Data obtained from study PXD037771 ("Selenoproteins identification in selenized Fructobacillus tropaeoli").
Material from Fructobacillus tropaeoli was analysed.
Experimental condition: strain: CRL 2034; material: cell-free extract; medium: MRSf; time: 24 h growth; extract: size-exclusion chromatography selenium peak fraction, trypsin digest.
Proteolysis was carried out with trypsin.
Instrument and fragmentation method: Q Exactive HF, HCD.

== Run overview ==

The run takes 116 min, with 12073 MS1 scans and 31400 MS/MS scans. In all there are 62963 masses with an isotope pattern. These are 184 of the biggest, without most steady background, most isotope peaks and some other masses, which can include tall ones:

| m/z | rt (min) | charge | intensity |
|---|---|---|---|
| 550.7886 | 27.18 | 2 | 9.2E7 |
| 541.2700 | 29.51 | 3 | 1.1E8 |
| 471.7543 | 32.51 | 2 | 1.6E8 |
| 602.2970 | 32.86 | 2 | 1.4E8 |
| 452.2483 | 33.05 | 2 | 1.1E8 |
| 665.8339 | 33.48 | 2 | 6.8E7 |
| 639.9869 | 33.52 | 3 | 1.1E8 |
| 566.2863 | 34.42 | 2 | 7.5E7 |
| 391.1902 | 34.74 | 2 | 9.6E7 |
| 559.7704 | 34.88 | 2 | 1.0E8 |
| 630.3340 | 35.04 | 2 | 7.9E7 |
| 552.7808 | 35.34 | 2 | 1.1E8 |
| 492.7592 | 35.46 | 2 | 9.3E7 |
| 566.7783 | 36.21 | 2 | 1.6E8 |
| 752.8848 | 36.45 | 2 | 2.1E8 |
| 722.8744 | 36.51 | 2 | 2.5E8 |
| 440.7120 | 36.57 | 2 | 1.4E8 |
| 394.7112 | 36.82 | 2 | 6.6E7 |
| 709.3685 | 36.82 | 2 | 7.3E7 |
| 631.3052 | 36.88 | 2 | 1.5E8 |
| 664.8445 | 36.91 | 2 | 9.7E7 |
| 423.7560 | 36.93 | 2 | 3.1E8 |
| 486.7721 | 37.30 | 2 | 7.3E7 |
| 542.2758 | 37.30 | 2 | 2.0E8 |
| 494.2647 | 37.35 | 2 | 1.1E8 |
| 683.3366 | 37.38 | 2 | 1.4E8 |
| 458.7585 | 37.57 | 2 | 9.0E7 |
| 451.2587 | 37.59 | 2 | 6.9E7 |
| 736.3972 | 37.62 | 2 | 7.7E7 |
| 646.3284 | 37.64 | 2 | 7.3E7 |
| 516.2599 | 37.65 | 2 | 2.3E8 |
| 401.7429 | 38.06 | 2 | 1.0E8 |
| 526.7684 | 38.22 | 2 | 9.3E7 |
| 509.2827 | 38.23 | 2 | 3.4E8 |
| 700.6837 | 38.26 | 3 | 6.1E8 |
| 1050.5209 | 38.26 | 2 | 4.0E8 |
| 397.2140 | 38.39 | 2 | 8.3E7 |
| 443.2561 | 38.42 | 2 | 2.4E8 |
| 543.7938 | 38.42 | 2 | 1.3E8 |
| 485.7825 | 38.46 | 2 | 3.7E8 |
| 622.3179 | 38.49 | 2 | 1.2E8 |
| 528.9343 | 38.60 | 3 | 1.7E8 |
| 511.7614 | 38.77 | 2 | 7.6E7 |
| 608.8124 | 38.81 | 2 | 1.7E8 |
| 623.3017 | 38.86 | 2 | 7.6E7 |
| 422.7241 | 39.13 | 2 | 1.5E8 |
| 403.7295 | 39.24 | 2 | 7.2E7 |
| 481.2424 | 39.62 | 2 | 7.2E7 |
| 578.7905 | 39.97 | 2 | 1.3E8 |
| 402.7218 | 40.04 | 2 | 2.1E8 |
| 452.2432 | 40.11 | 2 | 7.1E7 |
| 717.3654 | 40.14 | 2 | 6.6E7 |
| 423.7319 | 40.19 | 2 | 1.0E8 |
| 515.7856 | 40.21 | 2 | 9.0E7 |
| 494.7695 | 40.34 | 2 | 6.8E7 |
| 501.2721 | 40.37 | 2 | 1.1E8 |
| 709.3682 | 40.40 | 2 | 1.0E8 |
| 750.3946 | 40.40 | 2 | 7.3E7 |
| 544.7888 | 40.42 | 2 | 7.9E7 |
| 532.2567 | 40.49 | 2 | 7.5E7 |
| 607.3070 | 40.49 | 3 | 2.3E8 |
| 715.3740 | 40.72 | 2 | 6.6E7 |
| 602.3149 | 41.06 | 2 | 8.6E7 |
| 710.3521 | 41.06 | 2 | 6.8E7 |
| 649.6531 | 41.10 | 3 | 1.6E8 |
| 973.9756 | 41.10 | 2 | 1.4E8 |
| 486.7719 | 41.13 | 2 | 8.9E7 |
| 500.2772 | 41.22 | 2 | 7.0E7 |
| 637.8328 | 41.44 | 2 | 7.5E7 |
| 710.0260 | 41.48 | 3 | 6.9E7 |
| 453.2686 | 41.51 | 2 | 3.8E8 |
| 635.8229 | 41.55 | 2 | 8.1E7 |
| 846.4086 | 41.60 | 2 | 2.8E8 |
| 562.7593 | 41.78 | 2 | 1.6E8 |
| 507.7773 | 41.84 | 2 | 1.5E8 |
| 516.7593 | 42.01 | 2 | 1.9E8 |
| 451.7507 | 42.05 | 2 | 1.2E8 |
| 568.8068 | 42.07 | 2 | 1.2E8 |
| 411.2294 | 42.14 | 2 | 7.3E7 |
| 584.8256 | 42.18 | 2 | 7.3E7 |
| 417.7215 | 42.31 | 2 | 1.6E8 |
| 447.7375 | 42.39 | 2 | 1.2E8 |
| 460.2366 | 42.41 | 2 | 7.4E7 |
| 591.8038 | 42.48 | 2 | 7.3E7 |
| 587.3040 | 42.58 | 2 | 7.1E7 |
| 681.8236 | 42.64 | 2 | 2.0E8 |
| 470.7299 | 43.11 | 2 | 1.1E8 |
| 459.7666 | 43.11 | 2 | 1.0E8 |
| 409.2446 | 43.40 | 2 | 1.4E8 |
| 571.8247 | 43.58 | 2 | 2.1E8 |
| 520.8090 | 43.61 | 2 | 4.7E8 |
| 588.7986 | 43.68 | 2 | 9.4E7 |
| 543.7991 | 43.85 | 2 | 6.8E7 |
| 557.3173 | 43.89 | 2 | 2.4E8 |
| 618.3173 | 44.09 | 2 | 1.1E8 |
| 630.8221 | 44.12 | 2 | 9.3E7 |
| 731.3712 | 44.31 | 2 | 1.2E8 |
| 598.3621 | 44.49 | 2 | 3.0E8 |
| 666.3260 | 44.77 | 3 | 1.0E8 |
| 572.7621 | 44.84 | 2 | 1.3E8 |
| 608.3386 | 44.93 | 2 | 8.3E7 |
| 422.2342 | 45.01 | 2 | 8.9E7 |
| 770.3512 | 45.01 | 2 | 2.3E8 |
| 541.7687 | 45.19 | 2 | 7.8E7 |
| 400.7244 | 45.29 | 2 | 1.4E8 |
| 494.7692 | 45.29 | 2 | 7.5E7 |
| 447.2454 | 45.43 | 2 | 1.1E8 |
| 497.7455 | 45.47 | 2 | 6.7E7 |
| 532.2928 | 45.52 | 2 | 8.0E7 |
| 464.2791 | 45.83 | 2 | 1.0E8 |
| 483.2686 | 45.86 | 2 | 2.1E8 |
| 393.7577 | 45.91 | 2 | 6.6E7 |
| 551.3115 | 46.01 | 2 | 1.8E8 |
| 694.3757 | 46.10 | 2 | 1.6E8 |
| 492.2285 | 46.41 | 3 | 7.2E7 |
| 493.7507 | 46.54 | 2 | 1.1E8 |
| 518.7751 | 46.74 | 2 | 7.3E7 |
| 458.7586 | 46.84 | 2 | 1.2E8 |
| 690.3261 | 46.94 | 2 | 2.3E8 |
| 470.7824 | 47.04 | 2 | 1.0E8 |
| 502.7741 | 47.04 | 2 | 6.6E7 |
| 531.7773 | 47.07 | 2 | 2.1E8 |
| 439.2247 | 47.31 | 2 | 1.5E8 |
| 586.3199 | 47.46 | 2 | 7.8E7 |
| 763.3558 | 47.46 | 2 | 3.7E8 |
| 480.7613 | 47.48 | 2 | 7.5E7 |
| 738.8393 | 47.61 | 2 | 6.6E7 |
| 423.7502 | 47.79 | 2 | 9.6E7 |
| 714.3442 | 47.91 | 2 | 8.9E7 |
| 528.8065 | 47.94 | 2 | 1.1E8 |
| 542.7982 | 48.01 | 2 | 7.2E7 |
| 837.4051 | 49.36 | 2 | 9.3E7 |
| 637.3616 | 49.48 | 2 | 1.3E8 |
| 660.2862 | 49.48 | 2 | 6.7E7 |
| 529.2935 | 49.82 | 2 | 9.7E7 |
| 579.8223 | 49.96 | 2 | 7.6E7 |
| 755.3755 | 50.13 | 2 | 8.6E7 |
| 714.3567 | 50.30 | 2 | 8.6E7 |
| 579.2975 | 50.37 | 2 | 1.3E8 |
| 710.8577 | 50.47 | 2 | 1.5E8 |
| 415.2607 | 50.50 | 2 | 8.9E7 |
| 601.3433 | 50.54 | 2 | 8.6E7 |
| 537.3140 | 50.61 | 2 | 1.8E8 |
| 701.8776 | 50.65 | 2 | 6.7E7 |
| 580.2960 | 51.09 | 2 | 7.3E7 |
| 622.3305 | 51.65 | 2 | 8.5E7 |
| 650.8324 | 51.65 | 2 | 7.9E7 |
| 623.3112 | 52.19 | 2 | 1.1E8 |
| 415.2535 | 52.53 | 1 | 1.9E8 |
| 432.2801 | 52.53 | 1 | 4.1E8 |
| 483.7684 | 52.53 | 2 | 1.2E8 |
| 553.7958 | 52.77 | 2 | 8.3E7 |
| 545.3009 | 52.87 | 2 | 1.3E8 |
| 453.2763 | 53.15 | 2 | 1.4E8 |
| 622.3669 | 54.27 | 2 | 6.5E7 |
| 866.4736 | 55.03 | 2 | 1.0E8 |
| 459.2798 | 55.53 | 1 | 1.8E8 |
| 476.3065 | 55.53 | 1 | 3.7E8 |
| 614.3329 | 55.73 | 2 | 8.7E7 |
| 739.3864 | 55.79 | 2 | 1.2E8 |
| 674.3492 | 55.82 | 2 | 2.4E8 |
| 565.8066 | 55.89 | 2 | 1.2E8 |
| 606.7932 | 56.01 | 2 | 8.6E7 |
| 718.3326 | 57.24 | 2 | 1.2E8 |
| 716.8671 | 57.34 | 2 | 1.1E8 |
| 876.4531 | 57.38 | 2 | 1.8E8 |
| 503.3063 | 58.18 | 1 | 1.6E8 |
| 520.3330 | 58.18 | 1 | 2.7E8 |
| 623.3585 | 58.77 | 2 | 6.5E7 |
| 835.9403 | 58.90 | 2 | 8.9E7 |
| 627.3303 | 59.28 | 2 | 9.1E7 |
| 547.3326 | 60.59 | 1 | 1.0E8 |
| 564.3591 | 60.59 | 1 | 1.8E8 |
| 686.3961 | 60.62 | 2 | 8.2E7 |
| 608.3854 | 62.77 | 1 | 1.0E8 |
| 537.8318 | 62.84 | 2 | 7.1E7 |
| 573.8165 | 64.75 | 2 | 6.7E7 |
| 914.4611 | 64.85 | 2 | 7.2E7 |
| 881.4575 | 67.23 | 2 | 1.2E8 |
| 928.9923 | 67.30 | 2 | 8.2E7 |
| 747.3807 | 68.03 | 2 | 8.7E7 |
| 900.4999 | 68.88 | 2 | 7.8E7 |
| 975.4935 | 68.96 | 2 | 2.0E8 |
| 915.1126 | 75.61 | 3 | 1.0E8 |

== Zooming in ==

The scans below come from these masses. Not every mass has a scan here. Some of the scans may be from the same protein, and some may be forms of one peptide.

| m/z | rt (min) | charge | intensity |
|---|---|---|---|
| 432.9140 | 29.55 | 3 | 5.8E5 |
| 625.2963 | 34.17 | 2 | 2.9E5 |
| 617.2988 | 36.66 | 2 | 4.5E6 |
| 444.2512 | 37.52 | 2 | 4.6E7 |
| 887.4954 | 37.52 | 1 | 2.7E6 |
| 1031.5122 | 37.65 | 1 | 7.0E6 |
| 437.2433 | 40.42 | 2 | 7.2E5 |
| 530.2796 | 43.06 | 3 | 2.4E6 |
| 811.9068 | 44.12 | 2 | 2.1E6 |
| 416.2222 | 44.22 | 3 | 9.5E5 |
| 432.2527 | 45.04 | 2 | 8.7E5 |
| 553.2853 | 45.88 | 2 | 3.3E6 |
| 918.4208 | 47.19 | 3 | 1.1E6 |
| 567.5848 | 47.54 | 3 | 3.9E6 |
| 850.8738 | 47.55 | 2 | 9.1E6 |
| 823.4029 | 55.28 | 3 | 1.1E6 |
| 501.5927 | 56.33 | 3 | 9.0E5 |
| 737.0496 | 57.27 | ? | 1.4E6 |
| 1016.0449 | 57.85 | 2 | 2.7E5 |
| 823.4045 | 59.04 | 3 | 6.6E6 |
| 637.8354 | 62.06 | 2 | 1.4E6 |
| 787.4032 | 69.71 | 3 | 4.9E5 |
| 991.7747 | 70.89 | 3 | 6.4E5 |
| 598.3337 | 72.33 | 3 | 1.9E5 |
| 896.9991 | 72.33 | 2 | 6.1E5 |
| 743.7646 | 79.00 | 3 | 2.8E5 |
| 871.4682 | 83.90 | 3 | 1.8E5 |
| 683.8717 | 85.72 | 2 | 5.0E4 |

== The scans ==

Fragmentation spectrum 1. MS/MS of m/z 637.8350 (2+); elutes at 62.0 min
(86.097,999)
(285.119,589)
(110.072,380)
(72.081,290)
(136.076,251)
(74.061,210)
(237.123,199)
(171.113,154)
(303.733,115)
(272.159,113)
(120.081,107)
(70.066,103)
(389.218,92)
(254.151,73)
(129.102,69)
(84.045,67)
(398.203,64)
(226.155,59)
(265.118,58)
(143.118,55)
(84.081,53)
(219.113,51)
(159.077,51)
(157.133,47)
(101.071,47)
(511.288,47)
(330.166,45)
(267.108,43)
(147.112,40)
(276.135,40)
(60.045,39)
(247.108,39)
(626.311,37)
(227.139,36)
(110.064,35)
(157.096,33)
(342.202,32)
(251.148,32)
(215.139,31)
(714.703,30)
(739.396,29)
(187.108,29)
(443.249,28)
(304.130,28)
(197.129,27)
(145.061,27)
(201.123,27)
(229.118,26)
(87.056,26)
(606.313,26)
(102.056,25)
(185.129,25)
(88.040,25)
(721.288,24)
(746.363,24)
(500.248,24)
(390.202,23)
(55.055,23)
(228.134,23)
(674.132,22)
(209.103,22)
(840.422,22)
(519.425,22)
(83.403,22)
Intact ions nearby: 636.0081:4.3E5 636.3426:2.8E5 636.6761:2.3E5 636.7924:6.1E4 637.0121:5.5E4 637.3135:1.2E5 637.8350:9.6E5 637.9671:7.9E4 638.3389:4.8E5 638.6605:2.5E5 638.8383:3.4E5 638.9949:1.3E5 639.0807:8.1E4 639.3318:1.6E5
Peak assignments: {"285.119": "y2", "398.203": "y3", "511.288": "y4", "626.311": "y5", "739.396": "y6", "171.113": "b2", "272.159": "b3", "267.108": "y2-H2O", "254.151": "b3-H2O", "746.363": "b7-H2O", "143.118": "a2", "159.077": "int GT", "197.129": "int TL-H2O", "201.123": "int LD-CO", "215.139": "int TL", "229.118": "int LD", "237.123": "int TY-CO", "247.108": "int TY-H2O", "251.148": "int IH", "265.118": "int TY", "330.166": "int TLD", "342.202": "int LDL", "443.249": "int TLDL", "74.061": "imm T", "84.045": "imm E-H2O", "86.097": "imm L/I", "88.040": "imm D", "102.056": "imm E", "110.072": "imm H", "136.076": "imm Y"}
Potential peptides: {"LGTYTLDLIHE": "99%"}
Source protein: Ribosome biogenesis GTPase A (R53137_KAKDMLNK_00655, A0ABN9YPY2)

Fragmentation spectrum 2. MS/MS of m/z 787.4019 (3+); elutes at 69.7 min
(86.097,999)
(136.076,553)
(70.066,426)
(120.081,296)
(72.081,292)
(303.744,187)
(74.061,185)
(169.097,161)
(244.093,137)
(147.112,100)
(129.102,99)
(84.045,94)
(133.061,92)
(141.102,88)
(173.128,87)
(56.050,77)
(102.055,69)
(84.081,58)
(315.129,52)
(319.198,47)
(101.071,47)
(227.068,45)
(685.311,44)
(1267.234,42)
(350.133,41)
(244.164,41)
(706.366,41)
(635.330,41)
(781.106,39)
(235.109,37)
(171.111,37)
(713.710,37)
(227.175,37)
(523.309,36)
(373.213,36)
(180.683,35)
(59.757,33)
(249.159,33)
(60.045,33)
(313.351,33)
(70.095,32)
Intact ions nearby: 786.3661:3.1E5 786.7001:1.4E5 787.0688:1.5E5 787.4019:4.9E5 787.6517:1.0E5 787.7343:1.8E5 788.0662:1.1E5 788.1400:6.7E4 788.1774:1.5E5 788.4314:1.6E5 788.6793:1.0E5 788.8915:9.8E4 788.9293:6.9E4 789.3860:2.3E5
Peak assignments: {"147.112": "y1", "74.061": "y1 2+", "319.198": "y3", "635.330": "y6", "706.366": "y7", "244.093": "b2", "315.129": "b3", "685.311": "b6", "129.102": "y1-H2O", "227.068": "b2-NH3", "141.102": "int PA-CO", "169.097": "int PA", "227.175": "int LI", "235.109": "int AY", "70.066": "imm P", "84.045": "imm E-H2O", "84.081": "imm K-NH3", "86.097": "imm L/I", "101.071": "imm Q", "102.055": "imm E", "120.081": "imm F", "136.076": "imm Y"}
Potential peptides: {"DQAEQLILYTPAYFANTTTAK via the M+1 peak": "70%"}
Source protein: Acetylornithine aminotransferase/4-aminobutyrate aminotransferase (ArgD) (R53137_KAKDMLNK_01268, A0ABN9Z045), if the peptide is right

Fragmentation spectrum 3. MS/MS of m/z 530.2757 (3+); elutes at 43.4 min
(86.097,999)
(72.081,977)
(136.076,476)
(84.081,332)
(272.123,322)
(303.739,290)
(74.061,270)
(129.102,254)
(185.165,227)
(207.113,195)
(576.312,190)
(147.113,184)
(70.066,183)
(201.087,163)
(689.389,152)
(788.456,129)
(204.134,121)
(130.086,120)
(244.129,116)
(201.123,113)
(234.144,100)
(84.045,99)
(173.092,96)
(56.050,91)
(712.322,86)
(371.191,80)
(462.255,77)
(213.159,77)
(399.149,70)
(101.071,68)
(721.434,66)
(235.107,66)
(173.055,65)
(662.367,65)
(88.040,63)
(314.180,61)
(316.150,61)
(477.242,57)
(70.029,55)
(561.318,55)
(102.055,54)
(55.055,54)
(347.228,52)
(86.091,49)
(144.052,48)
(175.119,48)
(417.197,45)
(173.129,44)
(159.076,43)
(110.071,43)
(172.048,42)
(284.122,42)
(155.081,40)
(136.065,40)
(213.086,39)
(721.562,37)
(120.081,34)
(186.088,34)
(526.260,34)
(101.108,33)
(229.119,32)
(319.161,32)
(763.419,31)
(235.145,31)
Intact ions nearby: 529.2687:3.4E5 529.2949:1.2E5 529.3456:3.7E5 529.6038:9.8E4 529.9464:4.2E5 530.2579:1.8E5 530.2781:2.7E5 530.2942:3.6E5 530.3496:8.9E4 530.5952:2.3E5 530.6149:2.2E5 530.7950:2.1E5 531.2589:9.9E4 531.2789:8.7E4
Peak assignments: {"147.113": "y1", "74.061": "y1 2+", "234.144": "y2", "347.228": "y3", "462.255": "y4", "561.318": "y5", "662.367": "y6", "763.419": "y7", "314.180": "b3", "526.260": "b5", "712.322": "b7", "129.102": "y1-H2O", "130.086": "y1-NH3", "101.108": "a1", "173.129": "int TV-CO", "186.088": "int AN", "201.123": "int TV", "213.086": "int PD", "229.119": "int DL", "284.122": "int PDA", "316.150": "int TVD", "399.149": "int PDAD", "417.197": "int TTVD", "70.066": "imm P", "72.081": "imm V", "84.081": "imm K-NH3", "86.097": "imm L/I", "88.040": "imm D"}
Potential peptides: {"KANPDADLTTVDISK via the M+1 peak": "90%"}
Source protein: Amino acid ABC transporter substrate-binding protein (FTRO_0041350, A0A3F3H1B6)

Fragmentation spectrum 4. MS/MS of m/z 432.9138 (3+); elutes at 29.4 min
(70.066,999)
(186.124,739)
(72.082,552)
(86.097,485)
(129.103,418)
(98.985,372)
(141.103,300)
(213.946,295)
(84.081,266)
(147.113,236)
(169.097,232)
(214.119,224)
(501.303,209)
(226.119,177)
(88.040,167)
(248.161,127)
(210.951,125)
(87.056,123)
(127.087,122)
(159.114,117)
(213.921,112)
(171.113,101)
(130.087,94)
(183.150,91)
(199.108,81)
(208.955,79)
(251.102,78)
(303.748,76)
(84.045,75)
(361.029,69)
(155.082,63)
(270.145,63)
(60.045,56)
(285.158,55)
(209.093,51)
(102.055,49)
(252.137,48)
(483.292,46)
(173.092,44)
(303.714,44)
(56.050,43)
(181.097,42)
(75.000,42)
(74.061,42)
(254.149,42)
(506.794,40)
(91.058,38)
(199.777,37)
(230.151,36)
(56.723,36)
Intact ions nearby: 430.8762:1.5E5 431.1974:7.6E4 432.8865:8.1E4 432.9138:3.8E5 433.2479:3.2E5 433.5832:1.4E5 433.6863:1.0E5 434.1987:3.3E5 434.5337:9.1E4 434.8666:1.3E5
Peak assignments: {"147.113": "y1", "74.061": "y1 2+", "248.161": "y2", "501.303": "y5", "506.794": "y10 2+", "214.119": "b2", "285.158": "b3", "129.103": "y1-H2O", "130.087": "y1-NH3", "230.151": "y2-H2O", "483.292": "y5-H2O", "87.056": "a1", "186.124": "a2", "127.087": "int PG-CO", "141.103": "int AP-CO", "155.082": "int PG", "169.097": "int AP", "171.113": "int VA", "173.092": "int TA", "181.097": "int PT-H2O", "199.108": "int PT", "252.137": "int APT-H2O", "254.149": "int PGV", "270.145": "int APT", "70.066": "imm P", "72.082": "imm V", "84.081": "imm K-NH3"}
Potential peptides: {"NVAPTANKPGVTK": "90%"}
Source protein: Ribosome biogenesis GTPase A (R53137_KAKDMLNK_00655, A0ABN9YPY2)

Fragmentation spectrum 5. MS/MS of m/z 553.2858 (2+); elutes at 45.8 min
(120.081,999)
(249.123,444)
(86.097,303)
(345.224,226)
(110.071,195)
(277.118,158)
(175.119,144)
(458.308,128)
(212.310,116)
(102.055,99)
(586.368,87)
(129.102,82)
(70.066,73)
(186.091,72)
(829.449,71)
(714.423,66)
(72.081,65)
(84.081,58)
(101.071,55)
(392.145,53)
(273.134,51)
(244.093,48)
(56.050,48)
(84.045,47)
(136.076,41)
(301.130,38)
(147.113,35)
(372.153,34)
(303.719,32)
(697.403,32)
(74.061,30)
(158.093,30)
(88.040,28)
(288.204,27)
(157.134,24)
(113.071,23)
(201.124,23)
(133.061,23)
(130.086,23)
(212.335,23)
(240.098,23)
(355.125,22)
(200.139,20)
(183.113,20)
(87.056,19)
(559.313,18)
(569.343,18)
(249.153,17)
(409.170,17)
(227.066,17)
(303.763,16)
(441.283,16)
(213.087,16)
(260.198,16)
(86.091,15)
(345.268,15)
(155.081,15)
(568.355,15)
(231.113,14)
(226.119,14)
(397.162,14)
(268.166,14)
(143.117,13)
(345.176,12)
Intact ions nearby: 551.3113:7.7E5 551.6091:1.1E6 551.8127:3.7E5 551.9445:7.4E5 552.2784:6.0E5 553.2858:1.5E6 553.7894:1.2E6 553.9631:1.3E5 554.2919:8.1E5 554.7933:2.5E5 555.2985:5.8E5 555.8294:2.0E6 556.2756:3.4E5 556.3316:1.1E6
Peak assignments: {"175.119": "y1", "288.204": "y2", "345.224": "y3", "458.308": "y4", "586.368": "y5", "714.423": "y6", "829.449": "y7", "277.118": "b2", "392.145": "b3", "158.093": "y1-NH3", "441.283": "y4-NH3", "569.343": "y5-NH3", "697.403": "y6-NH3", "249.123": "a2", "244.093": "int DQ", "372.153": "int DQQ", "84.045": "imm E-H2O", "86.097": "imm L/I", "88.040": "imm D", "101.071": "imm Q", "102.055": "imm E", "120.081": "imm F"}
Potential peptides: {"FEDQQIGLR": "99%"}
Source protein: Ribosome biogenesis GTPase A (R53137_KAKDMLNK_00655, A0ABN9YPY2)

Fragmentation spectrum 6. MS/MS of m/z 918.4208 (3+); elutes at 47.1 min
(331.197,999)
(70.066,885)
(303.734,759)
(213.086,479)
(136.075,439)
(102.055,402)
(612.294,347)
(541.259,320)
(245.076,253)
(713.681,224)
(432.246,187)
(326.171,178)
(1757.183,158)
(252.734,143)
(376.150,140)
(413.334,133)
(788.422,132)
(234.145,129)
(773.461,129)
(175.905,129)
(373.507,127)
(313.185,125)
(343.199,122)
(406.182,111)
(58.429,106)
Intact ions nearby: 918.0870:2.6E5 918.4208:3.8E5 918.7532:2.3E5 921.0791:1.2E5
Peak assignments: {"234.145": "y2", "331.197": "y3", "432.246": "y4", "541.259": "b5", "612.294": "b6", "313.185": "y3-H2O", "213.086": "int PD", "245.076": "int DE", "326.171": "int PID", "376.150": "int PDY", "70.066": "imm P", "102.055": "imm E", "136.075": "imm Y"}
Potential peptides: {"NPTEVAPIDEAPDYGSSSNSSTTTPSK via the M+1 peak": "60%"}
Source protein: Phage major tail protein, TP901-1 family (FTRO_0130150, A0A3F3HIE0), if the peptide is right

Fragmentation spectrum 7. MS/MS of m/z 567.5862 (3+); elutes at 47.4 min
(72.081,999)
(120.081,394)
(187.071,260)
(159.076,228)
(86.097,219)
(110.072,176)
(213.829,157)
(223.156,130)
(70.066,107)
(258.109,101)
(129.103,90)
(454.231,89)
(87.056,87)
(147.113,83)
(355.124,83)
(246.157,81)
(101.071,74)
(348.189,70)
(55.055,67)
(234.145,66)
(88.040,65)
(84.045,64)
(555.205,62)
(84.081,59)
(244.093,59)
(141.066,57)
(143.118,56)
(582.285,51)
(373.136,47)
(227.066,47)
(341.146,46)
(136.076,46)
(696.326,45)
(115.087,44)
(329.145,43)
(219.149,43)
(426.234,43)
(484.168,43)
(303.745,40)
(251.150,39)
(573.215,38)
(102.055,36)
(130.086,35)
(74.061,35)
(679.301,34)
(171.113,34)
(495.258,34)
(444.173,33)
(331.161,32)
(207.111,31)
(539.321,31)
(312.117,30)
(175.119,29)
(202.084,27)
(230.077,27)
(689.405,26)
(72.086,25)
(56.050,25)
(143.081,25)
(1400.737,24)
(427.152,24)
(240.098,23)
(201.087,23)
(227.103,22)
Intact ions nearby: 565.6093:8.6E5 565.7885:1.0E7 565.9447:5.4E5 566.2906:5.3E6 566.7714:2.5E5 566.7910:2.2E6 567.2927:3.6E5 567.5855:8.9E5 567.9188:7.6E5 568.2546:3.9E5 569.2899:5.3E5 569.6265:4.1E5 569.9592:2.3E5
Peak assignments: {"147.113": "y1", "74.061": "y1 2+", "234.145": "y2", "348.189": "y3", "495.258": "y4", "582.285": "y5", "696.326": "y6", "373.136": "b3", "573.215": "b5", "129.103": "y1-H2O", "130.086": "y1-NH3", "331.161": "y3-NH3", "679.301": "y6-NH3", "227.066": "b2-H2O", "355.124": "b3-H2O", "484.168": "b4-H2O", "555.205": "b5-H2O", "102.055": "a1", "143.118": "int VA-CO", "159.076": "int AD-CO", "171.113": "int VA", "187.071": "int AD", "201.087": "int EA", "202.084": "int NS", "230.077": "int DN", "240.098": "int QE-H2O", "244.093": "int DQ", "258.109": "int QE", "329.145": "int QEA", "444.173": "int DQEA", "72.081": "imm V", "84.045": "imm E-H2O", "84.081": "imm K-NH3", "87.056": "imm N", "88.040": "imm D", "101.071": "imm Q", "120.081": "imm F"}
Potential peptides: {"EDQEAFVADNSFNSK": "99%"}
Source protein: Nucleobase:cation symporter 2 ( NCS2) family (NCS2) (FTRO_0021540, A0A3F3GY32)

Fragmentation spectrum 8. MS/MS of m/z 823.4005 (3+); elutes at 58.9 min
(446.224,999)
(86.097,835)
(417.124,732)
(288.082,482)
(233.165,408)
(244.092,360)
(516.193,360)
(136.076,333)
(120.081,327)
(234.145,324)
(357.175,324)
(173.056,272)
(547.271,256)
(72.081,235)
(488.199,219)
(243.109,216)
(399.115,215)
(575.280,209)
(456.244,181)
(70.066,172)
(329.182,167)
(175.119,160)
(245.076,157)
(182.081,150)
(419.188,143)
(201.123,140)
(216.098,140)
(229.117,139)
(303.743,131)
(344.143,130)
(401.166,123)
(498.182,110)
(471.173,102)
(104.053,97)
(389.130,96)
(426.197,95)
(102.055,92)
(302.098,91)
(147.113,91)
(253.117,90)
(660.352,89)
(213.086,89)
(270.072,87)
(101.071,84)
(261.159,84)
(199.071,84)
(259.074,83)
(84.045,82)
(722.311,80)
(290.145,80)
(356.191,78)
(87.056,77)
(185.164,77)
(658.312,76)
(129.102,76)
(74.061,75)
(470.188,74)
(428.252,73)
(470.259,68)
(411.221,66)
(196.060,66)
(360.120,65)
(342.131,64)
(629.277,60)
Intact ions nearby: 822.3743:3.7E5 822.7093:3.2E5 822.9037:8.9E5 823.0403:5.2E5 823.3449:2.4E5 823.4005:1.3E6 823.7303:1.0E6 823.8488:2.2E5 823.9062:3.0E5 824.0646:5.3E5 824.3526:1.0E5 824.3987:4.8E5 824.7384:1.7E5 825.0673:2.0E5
Peak assignments: {"175.119": "y1", "290.145": "y2", "419.188": "y3", "575.280": "y5", "722.311": "y6", "173.056": "b2", "244.092": "b3", "357.175": "b4", "456.244": "b5", "658.312": "y6-CH4SO", "216.098": "a3", "329.182": "a4", "428.252": "a5", "344.143": "int VED", "356.191": "int INQ", "401.166": "int GVED", "72.081": "imm V", "74.061": "imm T", "84.045": "imm E-H2O", "86.097": "imm L/I", "87.056": "imm N", "101.071": "imm Q", "102.055": "imm E", "104.053": "imm M", "136.076": "imm Y"}
Potential peptides: {"N(deam)GALVSINQGQTTNYAIM(ox)GVEDR": "70%"}
Source protein: Large ribosomal subunit assembly factor BipA (bipA, A0A3F3H0F6), if the peptide is right

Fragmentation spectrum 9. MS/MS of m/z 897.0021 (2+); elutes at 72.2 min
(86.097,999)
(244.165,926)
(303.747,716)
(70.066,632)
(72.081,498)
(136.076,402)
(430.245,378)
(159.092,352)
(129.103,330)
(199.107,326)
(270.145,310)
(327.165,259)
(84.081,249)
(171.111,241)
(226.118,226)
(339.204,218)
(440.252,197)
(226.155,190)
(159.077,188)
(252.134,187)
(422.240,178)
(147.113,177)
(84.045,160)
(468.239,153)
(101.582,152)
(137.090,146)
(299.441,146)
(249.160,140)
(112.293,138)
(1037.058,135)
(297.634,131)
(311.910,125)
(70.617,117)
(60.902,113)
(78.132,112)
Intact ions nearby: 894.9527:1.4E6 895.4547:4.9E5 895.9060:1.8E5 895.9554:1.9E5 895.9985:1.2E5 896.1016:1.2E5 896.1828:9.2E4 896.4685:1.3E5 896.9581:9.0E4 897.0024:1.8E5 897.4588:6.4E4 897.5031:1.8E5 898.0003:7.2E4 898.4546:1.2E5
Peak assignments: {"147.113": "y1", "244.165": "y2", "430.245": "y3", "199.107": "b2", "270.145": "b3", "327.165": "b4", "440.252": "b5", "129.103": "y1-H2O", "226.155": "y2-H2O", "252.134": "b3-H2O", "422.240": "b5-H2O", "171.111": "a2", "226.118": "int PAG", "339.204": "int PAGL", "70.066": "imm P", "72.081": "imm V", "84.045": "imm E-H2O", "84.081": "imm K-NH3", "86.097": "imm L/I", "159.092": "imm W"}
Potential peptides: {"TPAGLEILDSPGVLWPK": "90%"}
Source protein: Ribosome biogenesis GTPase A (R53137_KAKDMLNK_00655, A0ABN9YPY2)

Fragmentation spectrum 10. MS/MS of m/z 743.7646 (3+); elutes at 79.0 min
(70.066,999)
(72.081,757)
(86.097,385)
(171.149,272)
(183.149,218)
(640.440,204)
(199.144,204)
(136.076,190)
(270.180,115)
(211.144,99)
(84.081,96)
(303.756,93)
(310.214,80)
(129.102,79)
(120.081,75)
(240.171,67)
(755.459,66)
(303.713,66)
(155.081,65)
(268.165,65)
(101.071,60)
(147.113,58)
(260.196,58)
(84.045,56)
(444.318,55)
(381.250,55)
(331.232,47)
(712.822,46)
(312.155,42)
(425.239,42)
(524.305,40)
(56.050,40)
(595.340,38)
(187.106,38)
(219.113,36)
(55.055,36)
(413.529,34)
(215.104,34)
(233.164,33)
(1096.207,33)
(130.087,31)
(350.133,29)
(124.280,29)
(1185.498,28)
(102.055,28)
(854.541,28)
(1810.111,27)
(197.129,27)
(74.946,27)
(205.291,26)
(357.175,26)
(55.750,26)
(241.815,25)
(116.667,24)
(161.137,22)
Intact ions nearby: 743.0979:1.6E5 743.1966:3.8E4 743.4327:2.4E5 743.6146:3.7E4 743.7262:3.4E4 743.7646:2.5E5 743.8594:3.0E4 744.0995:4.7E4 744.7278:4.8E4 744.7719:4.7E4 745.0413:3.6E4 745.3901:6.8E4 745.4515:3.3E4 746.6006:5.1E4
Peak assignments: {"147.113": "y1", "260.196": "y2", "331.232": "y3", "444.318": "y4", "640.440": "y6", "755.459": "y7", "854.541": "y8", "199.144": "b2", "270.180": "b3", "129.102": "y1-H2O", "130.087": "y1-NH3", "171.149": "a2", "155.081": "int GP", "183.149": "int PI-CO", "187.106": "int VD-CO", "197.129": "int PV", "211.144": "int PI", "215.104": "int VD", "219.113": "int AF", "268.165": "int GPI", "310.214": "int PIV", "312.155": "int VDP", "350.133": "int DYA", "357.175": "int LQD", "381.250": "int PVLA", "425.239": "int DPVL", "524.305": "int PIVVD", "70.066": "imm P", "72.081": "imm V", "84.045": "imm Q-NH3", "84.081": "imm K-NH3", "86.097": "imm L/I", "101.071": "imm Q", "120.081": "imm F", "136.076": "imm Y"}
Potential peptides: {"VVAFLQDYAGPIVVDPVLALK via the M+2 peak": "90%"}
Source protein: pyridoxal kinase (R53137_KAKDMLNK_00646, A0ABN9YTC5)

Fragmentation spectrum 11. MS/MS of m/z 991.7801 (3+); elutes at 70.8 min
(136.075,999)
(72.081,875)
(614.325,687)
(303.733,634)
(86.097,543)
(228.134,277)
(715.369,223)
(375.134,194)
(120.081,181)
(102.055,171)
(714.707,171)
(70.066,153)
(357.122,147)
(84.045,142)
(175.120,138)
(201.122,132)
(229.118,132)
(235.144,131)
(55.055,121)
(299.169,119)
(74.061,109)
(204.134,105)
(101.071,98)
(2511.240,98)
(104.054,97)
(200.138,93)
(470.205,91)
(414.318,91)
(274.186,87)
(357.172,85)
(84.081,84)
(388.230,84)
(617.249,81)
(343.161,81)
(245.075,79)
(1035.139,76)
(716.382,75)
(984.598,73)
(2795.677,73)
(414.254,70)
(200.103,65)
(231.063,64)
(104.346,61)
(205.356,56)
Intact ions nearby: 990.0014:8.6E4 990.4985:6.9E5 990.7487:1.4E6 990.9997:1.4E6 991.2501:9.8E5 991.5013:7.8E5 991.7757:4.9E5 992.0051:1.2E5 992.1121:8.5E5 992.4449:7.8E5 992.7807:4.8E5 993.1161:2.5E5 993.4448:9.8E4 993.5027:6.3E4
Peak assignments: {"175.120": "y1", "274.186": "y2", "388.230": "y3", "614.325": "y5", "715.369": "y6", "375.134": "b3", "617.249": "b5", "357.122": "b3-H2O", "470.205": "b4-H2O", "102.055": "a1", "200.138": "int NL-CO", "201.122": "int VT", "228.134": "int NL", "229.118": "int VE", "231.063": "int DD", "245.075": "int DE", "343.161": "int LND", "70.066": "imm P", "72.081": "imm V", "74.061": "imm T", "84.045": "imm E-H2O", "86.097": "imm L/I", "104.054": "imm M", "120.081": "imm F", "136.075": "imm Y"}
Potential peptides: {"EMNLEASMEFLNDDEYVEVTPENVR": "90%"}
Source protein: Large ribosomal subunit assembly factor BipA (bipA, A0A3F3H0F6)

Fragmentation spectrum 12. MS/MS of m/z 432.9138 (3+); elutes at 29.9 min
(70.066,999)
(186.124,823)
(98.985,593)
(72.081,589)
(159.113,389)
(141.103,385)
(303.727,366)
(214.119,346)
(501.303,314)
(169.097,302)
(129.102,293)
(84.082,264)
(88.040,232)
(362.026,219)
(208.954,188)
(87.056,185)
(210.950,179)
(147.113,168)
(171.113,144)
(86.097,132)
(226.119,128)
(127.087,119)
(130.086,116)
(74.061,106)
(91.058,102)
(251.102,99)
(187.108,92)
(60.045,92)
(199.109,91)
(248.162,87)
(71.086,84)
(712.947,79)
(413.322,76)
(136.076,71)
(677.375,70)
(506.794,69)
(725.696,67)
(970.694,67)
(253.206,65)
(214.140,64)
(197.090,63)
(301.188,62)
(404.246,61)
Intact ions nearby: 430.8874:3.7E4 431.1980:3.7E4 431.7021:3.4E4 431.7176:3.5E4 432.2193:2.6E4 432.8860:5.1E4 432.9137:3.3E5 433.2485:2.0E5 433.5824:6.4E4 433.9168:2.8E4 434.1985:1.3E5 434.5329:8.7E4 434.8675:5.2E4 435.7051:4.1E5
Same precursor as scan 4 and at about the same time. Shared peaks include that scan's b2, y1, y1 2+, y2, y5 and y10 2+.
Peak assignments: {"147.113": "y1", "74.061": "y1 2+", "248.162": "y2", "404.246": "y4", "501.303": "y5", "506.794": "y10 2+", "214.119": "b2", "129.102": "y1-H2O", "130.086": "y1-NH3", "197.090": "b2-NH3", "87.056": "a1", "186.124": "a2", "141.103": "int AP-CO", "169.097": "int AP", "171.113": "int VA", "199.109": "int PT", "70.066": "imm P", "72.081": "imm V", "84.082": "imm K-NH3"}
Potential peptides: {"NVAPTANKPGVTK": "99%"}
Source protein: Ribosome biogenesis GTPase A (R53137_KAKDMLNK_00655, A0ABN9YPY2)

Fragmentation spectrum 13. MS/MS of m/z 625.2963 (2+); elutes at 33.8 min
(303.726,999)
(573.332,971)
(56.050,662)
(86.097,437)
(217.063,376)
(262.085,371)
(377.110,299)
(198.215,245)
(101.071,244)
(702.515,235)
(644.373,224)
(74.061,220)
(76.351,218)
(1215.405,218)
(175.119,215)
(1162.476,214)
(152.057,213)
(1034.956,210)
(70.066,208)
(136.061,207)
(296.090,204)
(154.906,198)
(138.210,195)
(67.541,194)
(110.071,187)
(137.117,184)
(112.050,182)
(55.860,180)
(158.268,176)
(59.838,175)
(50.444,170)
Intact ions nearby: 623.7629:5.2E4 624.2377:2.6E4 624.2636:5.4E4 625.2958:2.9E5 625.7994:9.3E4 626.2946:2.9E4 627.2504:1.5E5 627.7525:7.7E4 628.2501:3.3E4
Peak assignments: {"175.119": "y1", "573.332": "y5", "644.373": "y6", "262.085": "b2", "377.110": "b3", "70.066": "imm P", "74.061": "imm T", "86.097": "imm L/I", "101.071": "imm Q"}
Potential peptides: {"M(ox)NDQTAPTLSR": "99%"}
Source protein: LysM repeat (LysM) (R53137_KAKDMLNK_00087, A0ABM9MM47)

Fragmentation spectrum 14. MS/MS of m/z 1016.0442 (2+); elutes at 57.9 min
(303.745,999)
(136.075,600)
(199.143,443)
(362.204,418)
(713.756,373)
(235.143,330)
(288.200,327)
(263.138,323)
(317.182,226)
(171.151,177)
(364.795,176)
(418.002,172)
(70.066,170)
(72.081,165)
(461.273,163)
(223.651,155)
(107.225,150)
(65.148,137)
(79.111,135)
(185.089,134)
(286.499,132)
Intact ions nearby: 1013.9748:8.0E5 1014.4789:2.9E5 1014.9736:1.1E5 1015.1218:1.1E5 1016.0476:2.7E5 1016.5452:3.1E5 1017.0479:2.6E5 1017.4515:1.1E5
Peak assignments: {"288.200": "y2", "199.143": "b2", "362.204": "b3", "461.273": "b4", "171.151": "a2", "235.143": "int VY-CO", "263.138": "int VY", "70.066": "imm P", "72.081": "imm V", "136.075": "imm Y"}
Potential peptides: {"VVYVETPSNPTLQVTDIR": "45%"}
Source protein: cysteine-S-conjugate beta-lyase (FTRO_0060750, A0A3F3HAD3), if the peptide is right

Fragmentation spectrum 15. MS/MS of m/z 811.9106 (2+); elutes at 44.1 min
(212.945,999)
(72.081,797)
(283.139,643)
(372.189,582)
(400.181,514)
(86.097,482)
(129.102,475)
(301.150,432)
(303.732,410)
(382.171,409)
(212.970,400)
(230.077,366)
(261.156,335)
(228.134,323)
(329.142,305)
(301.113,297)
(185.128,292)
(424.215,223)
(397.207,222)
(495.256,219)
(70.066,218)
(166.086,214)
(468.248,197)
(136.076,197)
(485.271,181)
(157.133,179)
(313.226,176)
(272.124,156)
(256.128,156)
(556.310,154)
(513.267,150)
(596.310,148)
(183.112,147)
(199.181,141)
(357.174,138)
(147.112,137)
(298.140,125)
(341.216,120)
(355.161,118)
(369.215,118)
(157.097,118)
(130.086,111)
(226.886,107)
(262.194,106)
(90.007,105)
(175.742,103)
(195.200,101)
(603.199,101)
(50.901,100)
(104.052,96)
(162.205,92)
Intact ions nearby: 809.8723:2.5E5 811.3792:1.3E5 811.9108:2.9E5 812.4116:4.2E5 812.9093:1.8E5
Peak assignments: {"147.112": "y1", "261.156": "y2", "424.215": "y3", "495.256": "y4", "596.310": "y5", "230.077": "b3", "329.142": "b4", "400.181": "b5", "513.267": "b6", "129.102": "y1-H2O", "130.086": "y1-NH3", "382.171": "b5-H2O", "301.150": "a4", "372.189": "a5", "485.271": "a6", "228.134": "int GVA", "256.128": "int PTG", "272.124": "int DGV", "341.216": "int GVAI", "70.066": "imm P", "72.081": "imm V", "86.097": "imm L/I", "136.076": "imm Y"}
Potential peptides: {"GDGVAIATPTGSTAYNK": "90%"}
Source protein: NAD kinase (ppnK, A0A3F3H060)

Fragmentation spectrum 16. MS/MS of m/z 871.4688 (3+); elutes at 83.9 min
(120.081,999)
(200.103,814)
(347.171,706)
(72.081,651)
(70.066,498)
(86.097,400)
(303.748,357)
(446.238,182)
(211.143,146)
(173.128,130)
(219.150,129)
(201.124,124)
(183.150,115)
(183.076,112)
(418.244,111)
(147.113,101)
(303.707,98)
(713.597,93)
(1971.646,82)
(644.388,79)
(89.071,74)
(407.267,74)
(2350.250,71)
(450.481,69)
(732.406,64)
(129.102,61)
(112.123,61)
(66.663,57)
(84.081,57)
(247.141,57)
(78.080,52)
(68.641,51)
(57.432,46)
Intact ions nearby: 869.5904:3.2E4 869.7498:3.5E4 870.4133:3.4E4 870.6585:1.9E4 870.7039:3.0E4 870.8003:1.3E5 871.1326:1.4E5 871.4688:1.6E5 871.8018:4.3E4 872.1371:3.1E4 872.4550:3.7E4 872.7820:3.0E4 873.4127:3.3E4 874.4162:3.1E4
Peak assignments: nothing assigned
Potential peptides: no reliable match

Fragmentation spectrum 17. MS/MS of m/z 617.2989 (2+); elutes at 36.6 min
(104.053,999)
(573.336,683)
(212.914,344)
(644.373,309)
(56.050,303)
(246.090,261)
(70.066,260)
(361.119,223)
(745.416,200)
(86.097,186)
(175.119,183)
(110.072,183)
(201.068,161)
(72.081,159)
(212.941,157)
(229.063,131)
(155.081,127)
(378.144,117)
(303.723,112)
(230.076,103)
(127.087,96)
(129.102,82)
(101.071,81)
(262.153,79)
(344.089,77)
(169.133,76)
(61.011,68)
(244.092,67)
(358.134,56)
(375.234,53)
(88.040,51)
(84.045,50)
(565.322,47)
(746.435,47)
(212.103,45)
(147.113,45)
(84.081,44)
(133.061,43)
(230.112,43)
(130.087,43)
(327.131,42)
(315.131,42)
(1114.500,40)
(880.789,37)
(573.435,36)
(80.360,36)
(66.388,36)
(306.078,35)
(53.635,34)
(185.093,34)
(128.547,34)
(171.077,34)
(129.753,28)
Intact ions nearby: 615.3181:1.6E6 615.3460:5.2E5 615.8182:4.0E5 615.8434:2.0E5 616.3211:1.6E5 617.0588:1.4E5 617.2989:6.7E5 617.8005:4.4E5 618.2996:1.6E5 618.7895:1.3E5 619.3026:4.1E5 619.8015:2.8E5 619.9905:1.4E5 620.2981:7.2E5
Against scan 13, this peptide measures about 15.99 Da lighter. Recurring here: that scan's y1, y5 and y6. Shifted by that mass: scan 13's b2 to 246.090, b3 to 361.119.
Peak assignments: {"175.119": "y1", "262.153": "y2", "375.234": "y3", "573.336": "y5", "644.373": "y6", "745.416": "y7", "246.090": "b2", "361.119": "b3", "229.063": "b2-NH3", "344.089": "b3-NH3", "212.103": "int QT-H2O", "230.076": "int ND", "230.112": "int QT", "244.092": "int DQ", "358.134": "int NDQ", "70.066": "imm P", "84.045": "imm Q-NH3", "86.097": "imm L/I", "88.040": "imm D", "101.071": "imm Q", "104.053": "imm M"}
Potential peptides: {"MNDQTAPTLSR": "99%"}
Source protein: LysM repeat (LysM) (R53137_KAKDMLNK_00087, A0ABM9MM47)

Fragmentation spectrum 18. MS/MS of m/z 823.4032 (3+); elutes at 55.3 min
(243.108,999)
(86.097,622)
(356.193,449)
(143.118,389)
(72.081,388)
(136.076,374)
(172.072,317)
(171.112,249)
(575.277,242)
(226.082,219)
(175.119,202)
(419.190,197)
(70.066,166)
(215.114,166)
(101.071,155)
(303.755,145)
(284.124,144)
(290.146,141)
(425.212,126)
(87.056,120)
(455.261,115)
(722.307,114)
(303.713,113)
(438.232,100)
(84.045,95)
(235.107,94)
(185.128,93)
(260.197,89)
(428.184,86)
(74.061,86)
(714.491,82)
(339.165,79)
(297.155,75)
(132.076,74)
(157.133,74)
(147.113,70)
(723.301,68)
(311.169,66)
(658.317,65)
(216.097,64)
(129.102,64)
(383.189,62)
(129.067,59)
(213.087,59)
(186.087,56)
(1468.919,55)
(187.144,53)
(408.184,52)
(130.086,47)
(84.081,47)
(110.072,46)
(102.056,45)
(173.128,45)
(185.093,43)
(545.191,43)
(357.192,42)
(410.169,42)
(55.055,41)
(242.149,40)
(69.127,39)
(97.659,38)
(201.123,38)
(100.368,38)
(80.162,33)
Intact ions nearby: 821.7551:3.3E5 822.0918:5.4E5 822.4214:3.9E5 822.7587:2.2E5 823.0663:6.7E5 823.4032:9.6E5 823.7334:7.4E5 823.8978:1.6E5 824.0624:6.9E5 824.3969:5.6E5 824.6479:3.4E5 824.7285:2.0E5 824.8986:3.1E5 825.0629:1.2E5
Peak assignments: {"175.119": "y1", "290.146": "y2", "419.190": "y3", "575.277": "y5", "722.307": "y6", "172.072": "b2", "243.108": "b3", "356.193": "b4", "455.261": "b5", "658.317": "y6-CH4SO", "226.082": "b3-NH3", "339.165": "b4-NH3", "438.232": "b5-NH3", "87.056": "a1", "215.114": "a3", "129.067": "int GA", "157.133": "int AL-CO", "173.128": "int SI-CO", "185.128": "int AL", "186.087": "int QG", "201.123": "int SI", "216.097": "int TN", "235.107": "int YA", "242.149": "int GAL", "72.081": "imm V", "74.061": "imm T", "84.045": "imm E-H2O", "86.097": "imm L/I", "101.071": "imm Q", "102.056": "imm E", "136.076": "imm Y"}
Potential peptides: {"NGALVSINQGQTTNYAIM(ox)GVEDR via the M+1 peak": "90%"}
Source protein: Large ribosomal subunit assembly factor BipA (bipA, A0A3F3H0F6)

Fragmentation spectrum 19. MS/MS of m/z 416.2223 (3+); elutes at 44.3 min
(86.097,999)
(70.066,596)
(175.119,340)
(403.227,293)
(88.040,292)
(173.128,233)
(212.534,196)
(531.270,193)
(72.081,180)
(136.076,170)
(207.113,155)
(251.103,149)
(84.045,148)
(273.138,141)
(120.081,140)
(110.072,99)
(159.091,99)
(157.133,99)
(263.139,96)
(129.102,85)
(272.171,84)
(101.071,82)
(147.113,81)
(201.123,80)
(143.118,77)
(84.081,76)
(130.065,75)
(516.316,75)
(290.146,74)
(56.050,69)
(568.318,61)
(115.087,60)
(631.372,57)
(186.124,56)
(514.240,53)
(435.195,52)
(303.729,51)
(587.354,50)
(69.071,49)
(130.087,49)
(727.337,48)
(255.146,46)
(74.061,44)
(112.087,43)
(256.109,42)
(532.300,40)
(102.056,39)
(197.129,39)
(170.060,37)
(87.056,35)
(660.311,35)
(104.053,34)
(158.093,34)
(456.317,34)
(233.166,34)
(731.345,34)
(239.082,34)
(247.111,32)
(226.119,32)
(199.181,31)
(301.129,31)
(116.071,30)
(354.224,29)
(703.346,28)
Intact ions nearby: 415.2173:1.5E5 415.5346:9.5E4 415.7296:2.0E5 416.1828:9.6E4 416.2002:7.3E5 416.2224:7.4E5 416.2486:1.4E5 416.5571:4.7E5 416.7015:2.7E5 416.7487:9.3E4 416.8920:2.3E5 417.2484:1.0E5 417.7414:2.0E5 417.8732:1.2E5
Peak assignments: {"175.119": "y1", "290.146": "y2", "403.227": "y3", "516.316": "y4", "587.354": "y5", "435.195": "b3", "660.311": "b5", "731.345": "b6", "158.093": "y1-NH3", "514.240": "b4-H2O", "88.040": "a1", "251.103": "a2", "226.119": "int PQ", "70.066": "imm P", "84.045": "imm Q-NH3", "86.097": "imm L/I", "101.071": "imm Q", "112.087": "imm R-NH3", "136.076": "imm Y"}
Potential peptides: {"DYRPQAIIDR": "99%"}
Source protein: Ribosome biogenesis GTPase A (R53137_KAKDMLNK_00655, A0ABN9YPY2)

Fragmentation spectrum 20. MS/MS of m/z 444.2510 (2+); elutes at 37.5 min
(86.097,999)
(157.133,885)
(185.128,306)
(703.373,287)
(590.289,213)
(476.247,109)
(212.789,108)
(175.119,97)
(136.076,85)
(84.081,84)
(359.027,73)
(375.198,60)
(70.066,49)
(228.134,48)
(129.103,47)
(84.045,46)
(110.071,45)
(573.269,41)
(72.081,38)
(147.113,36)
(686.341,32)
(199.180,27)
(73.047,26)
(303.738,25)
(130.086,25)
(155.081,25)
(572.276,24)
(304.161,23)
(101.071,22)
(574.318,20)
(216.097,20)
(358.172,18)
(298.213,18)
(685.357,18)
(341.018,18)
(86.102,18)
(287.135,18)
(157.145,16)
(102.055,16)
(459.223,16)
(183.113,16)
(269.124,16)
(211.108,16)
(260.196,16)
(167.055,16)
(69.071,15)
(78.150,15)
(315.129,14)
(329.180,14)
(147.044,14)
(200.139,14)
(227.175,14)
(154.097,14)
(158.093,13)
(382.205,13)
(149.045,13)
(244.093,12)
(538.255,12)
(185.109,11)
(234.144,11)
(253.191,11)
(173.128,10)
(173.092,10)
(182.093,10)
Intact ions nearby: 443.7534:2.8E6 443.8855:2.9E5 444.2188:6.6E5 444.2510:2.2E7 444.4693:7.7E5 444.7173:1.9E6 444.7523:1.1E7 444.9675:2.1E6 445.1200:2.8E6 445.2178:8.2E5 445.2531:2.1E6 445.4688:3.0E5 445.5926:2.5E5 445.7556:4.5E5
Peak assignments: {"175.119": "y1", "304.161": "y2", "375.198": "y3", "476.247": "y4", "590.289": "y5", "703.373": "y6", "185.128": "b2", "298.213": "b3", "158.093": "y1-NH3", "287.135": "y2-NH3", "358.172": "y3-NH3", "459.223": "y4-NH3", "572.276": "y5-H2O", "685.357": "y6-H2O", "686.341": "y6-NH3", "157.133": "a2", "155.081": "int TA-H2O", "173.092": "int TA", "199.180": "int IL-CO", "200.139": "int LN-CO", "216.097": "int NT", "227.175": "int IL", "228.134": "int LN", "329.180": "int LNT", "84.045": "imm E-H2O", "86.097": "imm L/I", "102.055": "imm E"}
Potential peptides: {"AILNTAER": "99%"}
Source protein: Large ribosomal subunit assembly factor BipA (bipA, A0A3F3H0F6)

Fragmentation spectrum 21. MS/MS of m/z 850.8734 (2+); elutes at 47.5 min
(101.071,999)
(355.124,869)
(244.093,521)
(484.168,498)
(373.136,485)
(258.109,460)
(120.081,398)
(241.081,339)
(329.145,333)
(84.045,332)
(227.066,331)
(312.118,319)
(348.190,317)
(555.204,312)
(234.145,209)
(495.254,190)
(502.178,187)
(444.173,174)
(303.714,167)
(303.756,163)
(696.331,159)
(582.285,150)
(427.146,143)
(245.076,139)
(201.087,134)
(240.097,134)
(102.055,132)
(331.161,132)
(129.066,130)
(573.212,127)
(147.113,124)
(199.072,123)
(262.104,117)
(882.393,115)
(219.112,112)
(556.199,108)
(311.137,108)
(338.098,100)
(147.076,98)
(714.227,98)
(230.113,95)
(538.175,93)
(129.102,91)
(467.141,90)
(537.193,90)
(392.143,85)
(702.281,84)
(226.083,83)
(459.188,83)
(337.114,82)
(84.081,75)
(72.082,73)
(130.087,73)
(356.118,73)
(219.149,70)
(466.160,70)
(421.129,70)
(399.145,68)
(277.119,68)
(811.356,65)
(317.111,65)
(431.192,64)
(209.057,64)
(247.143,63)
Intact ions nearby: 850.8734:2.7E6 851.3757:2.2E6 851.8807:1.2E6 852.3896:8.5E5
The same neutral mass as scan 7, in a different charge state and at about the same time. The peaks in common include that scan's b3, b5, y1, y2, y3, y4, y5 and y6.
Peak assignments: {"147.113": "y1", "234.145": "y2", "348.190": "y3", "495.254": "y4", "582.285": "y5", "696.331": "y6", "811.356": "y7", "882.393": "y8", "245.076": "b2", "373.136": "b3", "502.178": "b4", "573.212": "b5", "129.102": "y1-H2O", "130.087": "y1-NH3", "331.161": "y3-NH3", "227.066": "b2-H2O", "355.124": "b3-H2O", "484.168": "b4-H2O", "555.204": "b5-H2O", "702.281": "b6-H2O", "102.055": "a1", "201.087": "int EA", "219.112": "int AF", "219.149": "int FV-CO", "230.113": "int QE-CO", "240.097": "int QE-H2O", "244.093": "int DQ", "247.143": "int FV", "258.109": "int QE", "311.137": "int QEA-H2O", "317.111": "int DNS", "329.145": "int QEA", "444.173": "int DQEA", "72.082": "imm V", "84.045": "imm E-H2O", "84.081": "imm K-NH3", "101.071": "imm Q", "120.081": "imm F"}
Potential peptides: {"EDQEAFVADNSFNSK": "99%"}
Source protein: Nucleobase:cation symporter 2 ( NCS2) family (NCS2) (FTRO_0021540, A0A3F3GY32)

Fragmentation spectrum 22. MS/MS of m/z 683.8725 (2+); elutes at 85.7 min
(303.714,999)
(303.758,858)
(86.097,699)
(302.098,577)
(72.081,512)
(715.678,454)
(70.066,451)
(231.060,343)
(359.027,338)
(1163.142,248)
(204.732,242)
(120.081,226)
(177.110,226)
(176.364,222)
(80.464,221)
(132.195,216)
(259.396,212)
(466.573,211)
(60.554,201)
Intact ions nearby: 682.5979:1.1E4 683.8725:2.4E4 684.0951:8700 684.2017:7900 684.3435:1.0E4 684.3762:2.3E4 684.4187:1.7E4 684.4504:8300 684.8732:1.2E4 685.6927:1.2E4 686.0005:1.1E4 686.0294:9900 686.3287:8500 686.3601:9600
Peak assignments: {"231.060": "b2", "302.098": "b3", "72.081": "imm V", "86.097": "imm L/I", "120.081": "imm F"}
Potential peptides: {"DDAVLSLIAFFR": "60%"}
Source protein: Ribosome biogenesis GTPase A (R53137_KAKDMLNK_00655, A0ABN9YPY2), if the peptide is right

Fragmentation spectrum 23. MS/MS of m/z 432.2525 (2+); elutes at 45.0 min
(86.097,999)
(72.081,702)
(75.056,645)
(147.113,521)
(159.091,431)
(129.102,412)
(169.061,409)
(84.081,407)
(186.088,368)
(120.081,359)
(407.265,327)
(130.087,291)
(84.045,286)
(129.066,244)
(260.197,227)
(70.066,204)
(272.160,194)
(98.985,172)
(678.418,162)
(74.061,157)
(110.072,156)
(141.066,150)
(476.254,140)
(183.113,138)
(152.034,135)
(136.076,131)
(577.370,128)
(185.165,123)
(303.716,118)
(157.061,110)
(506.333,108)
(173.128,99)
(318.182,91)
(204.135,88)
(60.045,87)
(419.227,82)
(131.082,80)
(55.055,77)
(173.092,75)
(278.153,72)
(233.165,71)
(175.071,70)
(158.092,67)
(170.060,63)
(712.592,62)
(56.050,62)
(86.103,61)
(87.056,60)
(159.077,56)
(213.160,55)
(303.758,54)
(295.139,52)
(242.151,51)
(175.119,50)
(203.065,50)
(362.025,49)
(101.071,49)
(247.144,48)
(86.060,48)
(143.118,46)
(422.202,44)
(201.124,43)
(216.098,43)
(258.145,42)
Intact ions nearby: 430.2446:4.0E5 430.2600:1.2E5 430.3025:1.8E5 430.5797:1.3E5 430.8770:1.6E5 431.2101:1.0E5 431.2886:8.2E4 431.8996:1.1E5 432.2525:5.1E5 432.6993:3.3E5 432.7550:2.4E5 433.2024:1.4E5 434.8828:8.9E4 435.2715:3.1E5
Peak assignments: {"147.113": "y1", "260.197": "y2", "407.265": "y3", "506.333": "y4", "577.370": "y5", "678.418": "y6", "186.088": "b2", "129.102": "y1-H2O", "130.087": "y1-NH3", "169.061": "b2-NH3", "158.092": "a2", "173.092": "int TA", "247.144": "int VF", "272.160": "int TAV", "318.182": "int AVF", "419.227": "int TAVF", "72.081": "imm V", "74.061": "imm T", "84.045": "imm Q-NH3", "84.081": "imm K-NH3", "86.097": "imm L/I", "101.071": "imm Q", "120.081": "imm F"}
Potential peptides: {"GQTAVFLK": "99%"}
Source protein: a variant or close relative of pyridoxal kinase (R53137_KAKDMLNK_00646, A0ABN9YTC5)

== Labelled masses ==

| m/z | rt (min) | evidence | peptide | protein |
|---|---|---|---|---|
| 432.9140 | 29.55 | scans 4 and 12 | NVAPTANKPGVTK | Ribosome biogenesis GTPase A (A0ABN9YPY2) |
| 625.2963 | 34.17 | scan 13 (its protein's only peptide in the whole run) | M(ox)NDQTAPTLSR | LysM repeat (LysM) (A0ABM9MM47) (rests on one peptide) |
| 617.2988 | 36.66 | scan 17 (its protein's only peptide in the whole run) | MNDQTAPTLSR | LysM repeat (LysM) (A0ABM9MM47) (rests on one peptide) |
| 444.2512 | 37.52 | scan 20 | AILNTAER | bipA |
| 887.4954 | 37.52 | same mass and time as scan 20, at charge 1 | AILNTAER | bipA |
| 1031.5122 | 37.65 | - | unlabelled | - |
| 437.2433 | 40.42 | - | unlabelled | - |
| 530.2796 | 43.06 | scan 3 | KANPDADLTTVDISK via the M+1 peak | Amino acid ABC transporter substrate-binding protein (A0A3F3H1B6) |
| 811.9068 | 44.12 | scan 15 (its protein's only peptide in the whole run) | GDGVAIATPTGSTAYNK | ppnK (rests on one peptide) |
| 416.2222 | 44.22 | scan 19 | DYRPQAIIDR | Ribosome biogenesis GTPase A (A0ABN9YPY2) |
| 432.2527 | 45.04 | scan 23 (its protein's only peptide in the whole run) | GQTAVFLK | a variant or close relative of pyridoxal kinase (A0ABN9YTC5) (rests on one peptide) |
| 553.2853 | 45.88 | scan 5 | FEDQQIGLR | Ribosome biogenesis GTPase A (A0ABN9YPY2) |
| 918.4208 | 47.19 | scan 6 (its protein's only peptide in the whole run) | NPTEVAPIDEAPDYGSSSNSSTTTPSK via the M+1 peak (uncertain) | Phage major tail protein, TP901-1 family (A0A3F3HIE0), if the peptide is right (rests on one peptide) |
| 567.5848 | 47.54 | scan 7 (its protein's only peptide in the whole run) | EDQEAFVADNSFNSK | Nucleobase:cation symporter 2 ( NCS2) family (NCS2) (A0A3F3GY32) (rests on one peptide) |
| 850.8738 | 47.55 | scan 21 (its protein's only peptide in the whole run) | EDQEAFVADNSFNSK | Nucleobase:cation symporter 2 ( NCS2) family (NCS2) (A0A3F3GY32) (rests on one peptide) |
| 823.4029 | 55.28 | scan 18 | NGALVSINQGQTTNYAIM(ox)GVEDR via the M+1 peak | bipA |
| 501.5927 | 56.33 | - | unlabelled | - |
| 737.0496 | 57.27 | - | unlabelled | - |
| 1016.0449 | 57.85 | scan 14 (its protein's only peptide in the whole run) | VVYVETPSNPTLQVTDIR (only a guess) | cysteine-S-conjugate beta-lyase (A0A3F3HAD3), if the peptide is right (rests on one peptide) |
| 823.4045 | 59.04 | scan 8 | N(deam)GALVSINQGQTTNYAIM(ox)GVEDR (uncertain) | bipA, if the peptide is right |
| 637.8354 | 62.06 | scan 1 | LGTYTLDLIHE | Ribosome biogenesis GTPase A (A0ABN9YPY2) |
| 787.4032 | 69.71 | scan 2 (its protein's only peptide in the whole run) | DQAEQLILYTPAYFANTTTAK via the M+1 peak (uncertain) | Acetylornithine aminotransferase/4-aminobutyrate aminotransferase (ArgD) (A0ABN9Z045), if the peptide is right (rests on one peptide) |
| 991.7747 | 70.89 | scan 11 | EMNLEASMEFLNDDEYVEVTPENVR | bipA |
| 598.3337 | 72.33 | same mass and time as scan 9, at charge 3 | TPAGLEILDSPGVLWPK | Ribosome biogenesis GTPase A (A0ABN9YPY2) |
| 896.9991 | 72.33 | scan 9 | TPAGLEILDSPGVLWPK | Ribosome biogenesis GTPase A (A0ABN9YPY2) |
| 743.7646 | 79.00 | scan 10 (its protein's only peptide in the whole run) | VVAFLQDYAGPIVVDPVLALK via the M+2 peak | pyridoxal kinase (A0ABN9YTC5) (rests on one peptide) |
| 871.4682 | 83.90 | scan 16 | unlabelled | - |
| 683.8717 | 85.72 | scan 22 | DDAVLSLIAFFR (uncertain) | Ribosome biogenesis GTPase A (A0ABN9YPY2), if the peptide is right |

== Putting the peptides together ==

- Scans 1, 4, 5, 9, 12 and 19: 5 peptides of Ribosome biogenesis GTPase A (R53137_KAKDMLNK_00655, A0ABN9YPY2). These scans cover residues 146-158, 165-190, 217-226 and 272-282 of its 282 residues. Scan 22 may belong here too.
- Scans 10 and 23: 2 peptides of pyridoxal kinase (R53137_KAKDMLNK_00646, A0ABN9YTC5) or of its close relatives.
- Scans 11, 18 and 20: 3 peptides of Large ribosomal subunit assembly factor BipA (bipA, A0A3F3H0F6). These scans cover residues 492-514, 569-593 and 597-604 of its 612 residues. Scan 8 may belong here too.